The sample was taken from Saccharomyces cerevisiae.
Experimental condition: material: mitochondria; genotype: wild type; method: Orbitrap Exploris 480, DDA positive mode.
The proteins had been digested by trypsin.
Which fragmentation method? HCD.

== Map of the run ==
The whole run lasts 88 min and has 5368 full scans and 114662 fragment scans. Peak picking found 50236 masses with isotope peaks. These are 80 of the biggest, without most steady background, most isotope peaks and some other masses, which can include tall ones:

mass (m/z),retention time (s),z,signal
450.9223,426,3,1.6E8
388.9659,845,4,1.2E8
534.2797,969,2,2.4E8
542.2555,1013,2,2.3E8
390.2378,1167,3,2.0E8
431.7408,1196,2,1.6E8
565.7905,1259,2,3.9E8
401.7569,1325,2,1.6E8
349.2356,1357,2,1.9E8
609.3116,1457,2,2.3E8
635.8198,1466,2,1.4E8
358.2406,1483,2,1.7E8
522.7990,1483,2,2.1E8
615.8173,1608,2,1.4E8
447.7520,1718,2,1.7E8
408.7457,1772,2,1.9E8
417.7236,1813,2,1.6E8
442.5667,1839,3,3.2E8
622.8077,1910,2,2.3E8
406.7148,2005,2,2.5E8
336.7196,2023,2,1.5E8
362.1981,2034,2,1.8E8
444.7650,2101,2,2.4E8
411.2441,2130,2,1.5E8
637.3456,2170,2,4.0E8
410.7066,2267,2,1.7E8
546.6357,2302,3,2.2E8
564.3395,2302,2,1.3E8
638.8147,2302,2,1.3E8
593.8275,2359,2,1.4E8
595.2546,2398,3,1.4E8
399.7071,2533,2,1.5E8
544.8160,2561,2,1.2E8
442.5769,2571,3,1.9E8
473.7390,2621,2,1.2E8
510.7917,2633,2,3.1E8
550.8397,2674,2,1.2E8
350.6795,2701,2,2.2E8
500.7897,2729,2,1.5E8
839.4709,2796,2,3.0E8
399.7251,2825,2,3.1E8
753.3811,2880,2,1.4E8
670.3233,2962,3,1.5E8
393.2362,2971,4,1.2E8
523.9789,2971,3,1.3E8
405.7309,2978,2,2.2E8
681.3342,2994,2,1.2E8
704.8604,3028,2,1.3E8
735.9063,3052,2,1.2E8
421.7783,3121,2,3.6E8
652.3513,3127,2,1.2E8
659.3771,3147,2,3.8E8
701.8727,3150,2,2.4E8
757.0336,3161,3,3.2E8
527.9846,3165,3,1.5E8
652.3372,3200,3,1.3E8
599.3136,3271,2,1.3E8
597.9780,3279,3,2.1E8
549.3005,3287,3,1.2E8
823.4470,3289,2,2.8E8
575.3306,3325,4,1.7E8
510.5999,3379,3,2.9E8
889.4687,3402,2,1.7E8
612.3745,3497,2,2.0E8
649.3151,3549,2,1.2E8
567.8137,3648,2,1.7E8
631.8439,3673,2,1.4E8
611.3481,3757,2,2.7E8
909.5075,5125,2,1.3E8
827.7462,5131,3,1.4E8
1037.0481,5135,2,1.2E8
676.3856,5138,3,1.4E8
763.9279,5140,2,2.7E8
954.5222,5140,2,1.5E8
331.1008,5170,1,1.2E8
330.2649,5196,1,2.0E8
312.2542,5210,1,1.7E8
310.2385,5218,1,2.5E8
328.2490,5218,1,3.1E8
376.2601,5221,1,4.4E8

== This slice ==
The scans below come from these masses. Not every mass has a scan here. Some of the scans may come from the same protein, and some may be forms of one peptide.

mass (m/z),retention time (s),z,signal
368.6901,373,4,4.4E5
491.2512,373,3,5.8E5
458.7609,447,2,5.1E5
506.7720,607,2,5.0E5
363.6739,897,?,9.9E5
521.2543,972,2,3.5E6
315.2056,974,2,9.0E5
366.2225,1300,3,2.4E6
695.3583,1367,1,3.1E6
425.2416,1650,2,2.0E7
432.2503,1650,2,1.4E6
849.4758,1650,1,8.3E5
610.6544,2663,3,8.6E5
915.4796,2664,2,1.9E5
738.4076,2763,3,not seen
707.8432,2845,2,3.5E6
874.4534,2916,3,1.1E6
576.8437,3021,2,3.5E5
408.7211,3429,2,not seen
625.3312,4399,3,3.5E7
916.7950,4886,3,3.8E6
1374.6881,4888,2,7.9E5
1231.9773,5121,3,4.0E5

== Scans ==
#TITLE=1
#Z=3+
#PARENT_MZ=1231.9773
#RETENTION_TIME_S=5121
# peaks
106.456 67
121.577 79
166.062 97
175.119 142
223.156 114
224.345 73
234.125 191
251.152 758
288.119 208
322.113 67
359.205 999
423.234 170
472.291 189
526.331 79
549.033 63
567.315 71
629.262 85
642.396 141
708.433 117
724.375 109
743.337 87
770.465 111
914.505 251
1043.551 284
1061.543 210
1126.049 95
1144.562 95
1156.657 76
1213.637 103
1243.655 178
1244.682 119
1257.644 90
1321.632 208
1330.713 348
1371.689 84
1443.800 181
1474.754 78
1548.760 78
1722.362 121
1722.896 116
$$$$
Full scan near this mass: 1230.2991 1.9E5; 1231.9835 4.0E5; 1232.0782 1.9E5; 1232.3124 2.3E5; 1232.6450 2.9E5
Leading candidate: LHPLAGLDKGVEYLDLEEEQLSSLEGSQGLIPSR at M+1
Conf.: 80%
Not ruled out: LHPLAGLDKGVEYLDLEEEQ[Deamidated]LSSLEGSQGLIPSR (prob. 10%)
The extra dalton could be deamidation or an isotope peak.
Protein: Mitochondrial import inner membrane translocase subunit TIM23 (TIM23, P32897)
Fragment ions under the best match: y1+ = 175.119, y3+ = 359.205, y4+ = 472.291, y6+ = 642.396, y7+ = 770.465, y9+ = 914.505, y10+ = 1043.551, y12+ = 1243.655, y13+ = 1330.713, y14+ = 1443.800, b2+ = 251.152, b19++ = 1061.543, a2+ = 223.156, int. PLAGLD = 567.315

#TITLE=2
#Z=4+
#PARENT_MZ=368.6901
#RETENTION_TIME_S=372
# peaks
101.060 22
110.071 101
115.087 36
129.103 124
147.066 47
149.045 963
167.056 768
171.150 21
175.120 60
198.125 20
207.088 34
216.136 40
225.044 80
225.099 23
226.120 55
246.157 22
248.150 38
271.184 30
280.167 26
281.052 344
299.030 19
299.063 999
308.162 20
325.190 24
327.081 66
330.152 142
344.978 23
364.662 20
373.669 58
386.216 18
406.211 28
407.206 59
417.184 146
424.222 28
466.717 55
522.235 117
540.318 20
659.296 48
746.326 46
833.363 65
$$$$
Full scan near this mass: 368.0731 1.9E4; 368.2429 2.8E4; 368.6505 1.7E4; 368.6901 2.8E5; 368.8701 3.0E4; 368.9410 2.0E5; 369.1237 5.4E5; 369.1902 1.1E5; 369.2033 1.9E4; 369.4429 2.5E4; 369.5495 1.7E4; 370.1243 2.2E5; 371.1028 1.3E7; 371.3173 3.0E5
Leading candidate: SKPQVVSSHDTMR
Conf.: 99%
Protein: Mitochondrial chaperone TCM62 (TCM62, P38228)
Fragment ions: y1+ = 175.120, y3+ = 407.206, y4+ = 522.235, y5+ = 659.296, y5++ = 330.152, y6+ = 746.326, y6++ = 373.669, y7+ = 833.363, y7++ = 417.184, y8++ = 466.717, b2+ = 216.136, b5+ = 540.318, y6-H2O++ = 364.662, b2-H2O+ = 198.125, b4-NH3+ = 424.222, int. PQV = 325.190, imm(H) = 110.071

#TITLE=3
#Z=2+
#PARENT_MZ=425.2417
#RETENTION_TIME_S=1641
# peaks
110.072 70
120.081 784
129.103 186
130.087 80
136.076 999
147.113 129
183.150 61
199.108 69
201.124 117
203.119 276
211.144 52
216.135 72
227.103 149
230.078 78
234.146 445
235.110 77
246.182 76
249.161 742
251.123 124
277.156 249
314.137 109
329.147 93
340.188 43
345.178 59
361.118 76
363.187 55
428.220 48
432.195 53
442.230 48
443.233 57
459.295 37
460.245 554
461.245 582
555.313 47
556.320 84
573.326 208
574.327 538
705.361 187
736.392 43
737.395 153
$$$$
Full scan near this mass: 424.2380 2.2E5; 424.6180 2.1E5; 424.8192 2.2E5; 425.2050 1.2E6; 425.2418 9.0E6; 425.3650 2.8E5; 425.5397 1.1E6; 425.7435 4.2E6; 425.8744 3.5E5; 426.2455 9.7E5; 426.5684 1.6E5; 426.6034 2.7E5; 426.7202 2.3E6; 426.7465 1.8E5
Leading candidate: LYLPESK
Conf.: 99%
Protein: Delta-1-pyrroline-5-carboxylate dehydrogenase, mitochondrial (PUT2, P07275)
Fragment ions: y1+ = 147.113, y2+ = 234.146, y3+ = 363.187, y4+ = 460.245, y5+ = 573.326, y6+ = 736.392, b2+ = 277.156, y1-H2O+ = 129.103, y1-NH3+ = 130.087, y2-H2O+ = 216.135, y3-H2O+ = 345.178, y4-H2O+ = 442.230, y5-H2O+ = 555.313, a2+ = 249.161, int. LP-CO = 183.150, int. PE-CO = 199.108, int. LP = 211.144, int. PE = 227.103, int. PES = 314.137, int. LPE = 340.188, imm(Y) = 136.076

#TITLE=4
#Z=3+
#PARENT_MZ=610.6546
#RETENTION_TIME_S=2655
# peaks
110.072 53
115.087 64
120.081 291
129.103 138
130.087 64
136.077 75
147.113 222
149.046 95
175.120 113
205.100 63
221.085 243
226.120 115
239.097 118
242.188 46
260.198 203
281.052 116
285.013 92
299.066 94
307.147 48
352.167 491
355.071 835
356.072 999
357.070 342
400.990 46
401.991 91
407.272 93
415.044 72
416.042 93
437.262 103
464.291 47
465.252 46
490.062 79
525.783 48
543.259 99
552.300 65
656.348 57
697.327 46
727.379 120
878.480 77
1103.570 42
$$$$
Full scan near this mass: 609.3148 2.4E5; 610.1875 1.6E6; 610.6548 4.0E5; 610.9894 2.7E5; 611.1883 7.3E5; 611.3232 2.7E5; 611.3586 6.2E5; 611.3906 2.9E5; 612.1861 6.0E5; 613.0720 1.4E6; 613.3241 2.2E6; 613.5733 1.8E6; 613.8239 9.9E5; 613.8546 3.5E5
Leading candidate: KANNDLAPQENLDFIK
Conf.: 90%
Protein: Mitochondrial chaperone TCM62 (TCM62, P38228)
Fragment ions: y1+ = 147.113, y2+ = 260.198, y3+ = 407.272, y7+ = 878.480, y9+ = 1103.570, y9++ = 552.300, b5+ = 543.259, b6+ = 656.348, b7+ = 727.379, y1-H2O+ = 129.103, y1-NH3+ = 130.087, y2-H2O+ = 242.188, int. PQENLD = 697.327, imm(F) = 120.081

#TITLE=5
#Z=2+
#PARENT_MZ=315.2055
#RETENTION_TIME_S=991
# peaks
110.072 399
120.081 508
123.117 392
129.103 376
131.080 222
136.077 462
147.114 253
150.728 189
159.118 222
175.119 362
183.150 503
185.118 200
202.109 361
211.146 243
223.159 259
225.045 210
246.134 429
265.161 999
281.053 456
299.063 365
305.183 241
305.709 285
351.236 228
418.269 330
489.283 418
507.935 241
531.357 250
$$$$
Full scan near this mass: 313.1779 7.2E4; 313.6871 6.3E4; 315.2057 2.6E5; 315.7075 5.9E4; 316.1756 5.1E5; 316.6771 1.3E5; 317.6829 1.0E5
Leading candidate: none found

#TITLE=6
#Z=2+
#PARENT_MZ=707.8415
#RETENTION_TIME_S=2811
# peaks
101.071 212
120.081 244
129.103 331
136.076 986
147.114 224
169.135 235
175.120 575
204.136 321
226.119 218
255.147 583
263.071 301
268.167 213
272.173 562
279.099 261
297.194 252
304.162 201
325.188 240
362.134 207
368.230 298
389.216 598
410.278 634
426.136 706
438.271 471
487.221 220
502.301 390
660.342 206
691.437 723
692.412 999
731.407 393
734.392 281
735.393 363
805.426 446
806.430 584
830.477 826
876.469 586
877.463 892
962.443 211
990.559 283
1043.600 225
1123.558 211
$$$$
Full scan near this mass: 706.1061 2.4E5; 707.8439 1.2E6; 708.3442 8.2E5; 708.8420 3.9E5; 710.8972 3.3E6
Leading candidate: YDM[Oxidation]LAATMLGQGK
Conf.: 99%
Protein: Delta-1-pyrroline-5-carboxylate dehydrogenase, mitochondrial (PUT2, P07275)
Fragment ions: y1+ = 147.114, y2+ = 204.136, y4+ = 389.216, y5+ = 502.301, y7+ = 734.392, y8+ = 805.426, y9+ = 876.469, b2+ = 279.099, b3+ = 426.136, y1-H2O+ = 129.103, imm(Q) = 101.071, imm(Y) = 136.076

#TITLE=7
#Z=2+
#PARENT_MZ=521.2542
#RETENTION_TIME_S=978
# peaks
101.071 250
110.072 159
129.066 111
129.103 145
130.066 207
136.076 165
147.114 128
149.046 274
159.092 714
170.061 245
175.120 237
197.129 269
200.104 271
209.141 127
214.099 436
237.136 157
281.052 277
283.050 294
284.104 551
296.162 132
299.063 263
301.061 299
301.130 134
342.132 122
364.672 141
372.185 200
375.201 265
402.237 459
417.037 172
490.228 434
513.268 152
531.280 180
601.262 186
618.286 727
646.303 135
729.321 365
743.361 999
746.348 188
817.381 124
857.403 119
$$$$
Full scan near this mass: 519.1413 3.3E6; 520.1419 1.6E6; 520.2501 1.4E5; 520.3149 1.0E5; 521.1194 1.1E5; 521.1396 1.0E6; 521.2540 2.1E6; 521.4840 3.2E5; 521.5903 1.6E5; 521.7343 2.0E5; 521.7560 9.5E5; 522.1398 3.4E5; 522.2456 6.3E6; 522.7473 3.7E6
Leading candidate: [Gln->pyro-Glu]-QIAQQDAER
Conf.: 99%
Protein: Prohibitin-1 (PHB1, P40961)
Fragment ions: y1+ = 175.120, y3+ = 375.201, y4+ = 490.228, y5+ = 618.286, y6+ = 746.348, y7+ = 817.381, b3+ = 296.162, y5-NH3+ = 601.262, y6-NH3+ = 729.321, y6-H2O++ = 364.672, a2+ = 197.129, imm(Q) = 101.071

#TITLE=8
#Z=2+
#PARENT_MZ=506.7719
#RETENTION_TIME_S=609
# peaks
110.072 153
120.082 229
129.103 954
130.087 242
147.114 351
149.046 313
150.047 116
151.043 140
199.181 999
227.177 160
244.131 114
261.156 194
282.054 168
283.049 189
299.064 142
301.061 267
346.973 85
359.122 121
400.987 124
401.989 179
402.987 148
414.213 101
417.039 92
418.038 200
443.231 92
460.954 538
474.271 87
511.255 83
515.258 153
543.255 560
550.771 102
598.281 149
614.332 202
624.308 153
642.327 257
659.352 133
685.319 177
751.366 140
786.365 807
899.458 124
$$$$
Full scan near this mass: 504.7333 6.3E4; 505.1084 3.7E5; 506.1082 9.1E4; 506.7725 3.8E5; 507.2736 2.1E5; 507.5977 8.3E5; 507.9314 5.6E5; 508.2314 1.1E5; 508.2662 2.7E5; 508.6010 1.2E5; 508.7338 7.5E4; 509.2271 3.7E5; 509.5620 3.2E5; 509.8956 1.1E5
Leading candidate: IITSSSYNK
Conf.: 99%
Protein: Mitochondrial chaperone TCM62 (TCM62, P38228)
Fragment ions: y1+ = 147.114, y2+ = 261.156, y4+ = 511.255, y5+ = 598.281, y6+ = 685.319, y7+ = 786.365, y8+ = 899.458, b2+ = 227.177, y1-H2O+ = 129.103, y1-NH3+ = 130.087, y2-NH3+ = 244.131, a2+ = 199.181

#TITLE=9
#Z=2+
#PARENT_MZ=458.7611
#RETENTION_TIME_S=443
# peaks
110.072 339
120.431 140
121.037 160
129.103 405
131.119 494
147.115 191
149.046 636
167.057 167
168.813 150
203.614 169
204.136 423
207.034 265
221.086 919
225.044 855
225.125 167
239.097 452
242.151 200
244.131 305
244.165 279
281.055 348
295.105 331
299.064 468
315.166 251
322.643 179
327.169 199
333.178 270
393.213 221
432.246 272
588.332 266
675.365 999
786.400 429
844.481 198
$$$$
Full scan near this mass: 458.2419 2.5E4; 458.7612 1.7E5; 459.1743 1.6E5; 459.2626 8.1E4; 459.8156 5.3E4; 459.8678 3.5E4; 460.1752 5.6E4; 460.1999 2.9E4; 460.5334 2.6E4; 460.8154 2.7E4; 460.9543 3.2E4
Leading candidate: IQSGVVEGK
Conf.: 99%
Protein: Delta-1-pyrroline-5-carboxylate dehydrogenase, mitochondrial (PUT2, P07275)
Fragment ions: y1+ = 147.115, y2+ = 204.136, y3+ = 333.178, y4+ = 432.246, y6+ = 588.332, y7+ = 675.365, b2+ = 242.151, y1-H2O+ = 129.103, y3-H2O+ = 315.166, y8-NH3+ = 786.400, y8-H2O++ = 393.213, b2-NH3+ = 225.125, int. SGV = 244.131

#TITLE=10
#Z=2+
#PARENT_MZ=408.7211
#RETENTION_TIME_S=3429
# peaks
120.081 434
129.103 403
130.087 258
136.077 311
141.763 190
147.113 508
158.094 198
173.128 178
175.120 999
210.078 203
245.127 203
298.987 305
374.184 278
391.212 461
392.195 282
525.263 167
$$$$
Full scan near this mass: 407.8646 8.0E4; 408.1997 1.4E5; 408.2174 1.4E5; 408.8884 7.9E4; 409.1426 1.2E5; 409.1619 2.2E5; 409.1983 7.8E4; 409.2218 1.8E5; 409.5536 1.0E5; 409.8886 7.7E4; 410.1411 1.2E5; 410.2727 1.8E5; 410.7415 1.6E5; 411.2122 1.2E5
Leading candidate: no confident match

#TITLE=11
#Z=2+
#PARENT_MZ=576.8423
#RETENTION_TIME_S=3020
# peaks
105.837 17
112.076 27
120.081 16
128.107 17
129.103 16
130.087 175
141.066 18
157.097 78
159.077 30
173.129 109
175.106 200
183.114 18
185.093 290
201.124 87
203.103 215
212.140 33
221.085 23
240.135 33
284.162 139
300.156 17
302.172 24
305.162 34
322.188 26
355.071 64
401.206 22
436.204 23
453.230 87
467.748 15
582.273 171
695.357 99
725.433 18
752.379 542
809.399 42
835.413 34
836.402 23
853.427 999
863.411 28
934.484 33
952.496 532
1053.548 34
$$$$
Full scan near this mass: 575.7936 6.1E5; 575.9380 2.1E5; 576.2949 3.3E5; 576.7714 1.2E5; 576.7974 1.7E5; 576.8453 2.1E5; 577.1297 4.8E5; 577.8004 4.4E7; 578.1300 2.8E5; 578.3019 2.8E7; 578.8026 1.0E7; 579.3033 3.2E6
Leading candidate: LNTVLNHITK
Conf.: 45%
Protein: Mitochondrial import inner membrane translocase subunit TIM23 (TIM23, P32897), if the peptide is right
Fragment ions: y6+ = 725.433, y1-H2O+ = 129.103, y1-NH3+ = 130.087

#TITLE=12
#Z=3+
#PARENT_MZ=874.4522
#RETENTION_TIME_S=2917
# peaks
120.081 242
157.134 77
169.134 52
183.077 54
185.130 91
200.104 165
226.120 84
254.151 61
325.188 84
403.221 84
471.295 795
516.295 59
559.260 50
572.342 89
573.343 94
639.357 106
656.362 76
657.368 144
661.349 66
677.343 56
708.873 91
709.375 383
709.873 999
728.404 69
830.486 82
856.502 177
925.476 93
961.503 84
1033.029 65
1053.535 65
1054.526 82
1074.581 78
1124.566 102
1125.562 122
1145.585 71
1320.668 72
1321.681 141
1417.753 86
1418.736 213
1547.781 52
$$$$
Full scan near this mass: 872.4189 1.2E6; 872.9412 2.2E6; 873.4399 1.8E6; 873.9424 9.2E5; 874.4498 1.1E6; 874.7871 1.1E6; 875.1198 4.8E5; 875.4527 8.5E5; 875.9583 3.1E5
Leading candidate: ALFPQTNPAN[Deamidated]HQQVLANVTQATEK
Conf.: 60%
Not ruled out: ALFPQTNPANHQQ[Deamidated]VLANVTQATEK (prob. 10%); ALFPQTNPANHQ[Deamidated]QVLANVTQATEK (prob. 10%); ALFPQTN[Deamidated]PANHQQVLANVTQATEK (prob. 5%)
Same sequence; the site is what is uncertain.
Protein: Delta-1-pyrroline-5-carboxylate dehydrogenase, mitochondrial (PUT2, P07275)
Fragment ions under the best match: y6+ = 677.343, y9+ = 961.503, y10+ = 1074.581, y17++ = 925.476, y19++ = 1033.029, y21++ = 1145.585, b2+ = 185.130, b12+ = 1320.668, b14+ = 1547.781, a2+ = 157.134, imm(F) = 120.081

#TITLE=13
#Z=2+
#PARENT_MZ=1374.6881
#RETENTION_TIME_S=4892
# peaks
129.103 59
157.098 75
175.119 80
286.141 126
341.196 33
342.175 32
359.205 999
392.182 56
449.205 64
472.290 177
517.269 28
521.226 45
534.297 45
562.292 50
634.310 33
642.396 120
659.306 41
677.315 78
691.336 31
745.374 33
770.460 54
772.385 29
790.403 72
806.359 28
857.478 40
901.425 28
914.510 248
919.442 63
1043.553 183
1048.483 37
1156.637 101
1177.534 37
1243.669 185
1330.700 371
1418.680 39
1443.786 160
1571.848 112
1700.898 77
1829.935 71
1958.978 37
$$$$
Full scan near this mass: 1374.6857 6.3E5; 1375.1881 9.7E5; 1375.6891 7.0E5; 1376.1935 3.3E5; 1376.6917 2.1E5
Leading candidate: GVEYLDLEEEQLSSLEGSQGLIPSR
Conf.: 99%
Protein: Mitochondrial import inner membrane translocase subunit TIM23 (TIM23, P32897)
Fragment ions: y1+ = 175.119, y3+ = 359.205, y4+ = 472.290, y6+ = 642.396, y7+ = 770.460, y9+ = 914.510, y10+ = 1043.553, y11+ = 1156.637, y12+ = 1243.669, y13+ = 1330.700, y14+ = 1443.786, y15+ = 1571.848, y16+ = 1700.898, y17+ = 1829.935, y18+ = 1958.978, b2+ = 157.098, b3+ = 286.141, b4+ = 449.205, b5+ = 562.292, b6+ = 677.315, b7+ = 790.403, b8+ = 919.442, b9+ = 1048.483, b10+ = 1177.534, b12+ = 1418.680, y3-H2O+ = 341.196, y3-NH3+ = 342.175, b6-H2O+ = 659.306, b7-H2O+ = 772.385, b8-H2O+ = 901.425, a2+ = 129.103, a5+ = 534.297, int. VEY = 392.182, int. EYLD = 521.226

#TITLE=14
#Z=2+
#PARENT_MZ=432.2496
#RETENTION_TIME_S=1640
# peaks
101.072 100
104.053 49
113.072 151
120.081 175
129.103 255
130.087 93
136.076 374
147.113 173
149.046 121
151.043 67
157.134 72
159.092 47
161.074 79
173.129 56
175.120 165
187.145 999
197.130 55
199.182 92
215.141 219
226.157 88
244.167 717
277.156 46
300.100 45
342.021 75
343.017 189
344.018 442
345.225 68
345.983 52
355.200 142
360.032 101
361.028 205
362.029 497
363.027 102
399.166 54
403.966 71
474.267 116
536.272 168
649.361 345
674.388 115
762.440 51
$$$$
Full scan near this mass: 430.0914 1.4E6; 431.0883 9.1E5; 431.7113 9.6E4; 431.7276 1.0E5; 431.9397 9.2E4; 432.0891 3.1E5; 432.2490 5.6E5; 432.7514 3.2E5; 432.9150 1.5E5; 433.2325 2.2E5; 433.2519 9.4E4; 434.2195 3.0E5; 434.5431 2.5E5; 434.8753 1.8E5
Leading candidate: TLIYEPK
Conf.: 99%
Protein: Mitochondrial chaperone TCM62 (TCM62, P38228)
Fragment ions: y1+ = 147.113, y2+ = 244.167, y4+ = 536.272, y5+ = 649.361, y6+ = 762.440, b2+ = 215.141, y1-H2O+ = 129.103, y1-NH3+ = 130.087, y2-H2O+ = 226.157, y3-H2O+ = 355.200, b2-H2O+ = 197.130, a2+ = 187.145, int. IY = 277.156, imm(Y) = 136.076

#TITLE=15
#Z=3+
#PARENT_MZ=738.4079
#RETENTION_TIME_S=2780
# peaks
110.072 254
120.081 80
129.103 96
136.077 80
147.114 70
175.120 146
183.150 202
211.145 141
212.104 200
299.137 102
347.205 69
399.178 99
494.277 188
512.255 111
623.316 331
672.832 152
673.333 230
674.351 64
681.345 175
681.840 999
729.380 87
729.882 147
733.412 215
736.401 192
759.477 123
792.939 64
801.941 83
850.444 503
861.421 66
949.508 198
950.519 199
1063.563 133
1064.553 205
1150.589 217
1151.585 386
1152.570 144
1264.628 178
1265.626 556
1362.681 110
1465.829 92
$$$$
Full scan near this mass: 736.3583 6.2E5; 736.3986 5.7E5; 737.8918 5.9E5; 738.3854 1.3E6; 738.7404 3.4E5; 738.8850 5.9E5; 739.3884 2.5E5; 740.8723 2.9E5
Leading candidate: NFHLVHPSANISHAVLSTIR
Conf.: 90%
Protein: Delta-1-pyrroline-5-carboxylate dehydrogenase, mitochondrial (PUT2, P07275)
Fragment ions: y1+ = 175.120, y7+ = 759.477, y14+ = 1465.829, y14++ = 733.412, y15++ = 801.941, b3+ = 399.178, b4+ = 512.255, y15-H2O++ = 792.939, imm(H) = 110.072, imm(F) = 120.081

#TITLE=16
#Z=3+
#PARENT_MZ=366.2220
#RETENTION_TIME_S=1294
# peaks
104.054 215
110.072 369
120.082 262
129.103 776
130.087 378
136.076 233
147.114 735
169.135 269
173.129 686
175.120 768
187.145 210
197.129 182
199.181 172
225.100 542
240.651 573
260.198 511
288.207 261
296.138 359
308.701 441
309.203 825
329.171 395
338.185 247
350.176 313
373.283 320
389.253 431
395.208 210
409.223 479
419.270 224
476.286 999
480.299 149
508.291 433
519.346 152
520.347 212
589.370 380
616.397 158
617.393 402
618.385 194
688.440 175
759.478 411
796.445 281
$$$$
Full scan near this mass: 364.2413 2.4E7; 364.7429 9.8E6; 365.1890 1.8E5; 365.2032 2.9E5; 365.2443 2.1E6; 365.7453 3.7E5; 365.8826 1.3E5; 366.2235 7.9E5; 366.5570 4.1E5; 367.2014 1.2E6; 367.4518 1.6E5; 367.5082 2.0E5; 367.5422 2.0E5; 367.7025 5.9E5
Leading candidate: ISHAVLSTIR
Conf.: 99%
Protein: Delta-1-pyrroline-5-carboxylate dehydrogenase, mitochondrial (PUT2, P07275)
Fragment ions: y1+ = 175.120, y2+ = 288.207, y3+ = 389.253, y4+ = 476.286, y5+ = 589.370, y6+ = 688.440, y7+ = 759.478, b3+ = 338.185, b4+ = 409.223, b5+ = 508.291, a2+ = 173.129, a5+ = 480.299, int. SHA = 296.138, int. SHAV = 395.208, imm(H) = 110.072

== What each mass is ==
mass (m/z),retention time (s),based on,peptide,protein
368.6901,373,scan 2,SKPQVVSSHDTMR,TCM62
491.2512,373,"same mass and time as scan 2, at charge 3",SKPQVVSSHDTMR,TCM62
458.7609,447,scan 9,IQSGVVEGK,PUT2
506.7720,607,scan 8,IITSSSYNK,TCM62
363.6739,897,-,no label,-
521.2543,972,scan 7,[Gln->pyro-Glu]-QIAQQDAER,PHB1
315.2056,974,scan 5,no label,-
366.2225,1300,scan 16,ISHAVLSTIR,PUT2
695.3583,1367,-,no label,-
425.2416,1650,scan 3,LYLPESK,PUT2
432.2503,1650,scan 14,TLIYEPK,TCM62
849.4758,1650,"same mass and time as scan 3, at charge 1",LYLPESK,PUT2
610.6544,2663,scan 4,KANNDLAPQENLDFIK,TCM62
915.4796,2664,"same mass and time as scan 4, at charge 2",KANNDLAPQENLDFIK,TCM62
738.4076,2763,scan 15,NFHLVHPSANISHAVLSTIR,PUT2
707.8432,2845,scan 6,YDM[Oxidation]LAATMLGQGK,PUT2
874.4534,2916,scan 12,ALFPQTNPAN[Deamidated]HQQVLANVTQATEK (site uncertain),PUT2
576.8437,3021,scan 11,LNTVLNHITK (only a guess),"TIM23, if the peptide is right"
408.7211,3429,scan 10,no label,-
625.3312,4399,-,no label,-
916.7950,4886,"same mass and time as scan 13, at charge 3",GVEYLDLEEEQLSSLEGSQGLIPSR,TIM23
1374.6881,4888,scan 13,GVEYLDLEEEQLSSLEGSQGLIPSR,TIM23
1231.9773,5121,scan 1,LHPLAGLDKGVEYLDLEEEQLSSLEGSQGLIPSR at M+1 (uncertain),TIM23

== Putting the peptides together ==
- Scans 1 and 13: 2 peptides of Mitochondrial import inner membrane translocase subunit TIM23 (TIM23, P32897). These scans cover residues 58-91 of its 222 residues. Scan 11 may belong here too.
- Scans 2, 4, 8 and 14: 4 peptides of Mitochondrial chaperone TCM62 (TCM62, P38228). These scans cover residues 47-62, 65-77 and 326-341 of its 572 residues.
- Scans 3, 6, 9, 12, 15 and 16: 6 peptides of Delta-1-pyrroline-5-carboxylate dehydrogenase, mitochondrial (PUT2, P07275). These scans cover residues 77-100, 141-153, 299-307, 322-341 and 357-363 of its 575 residues.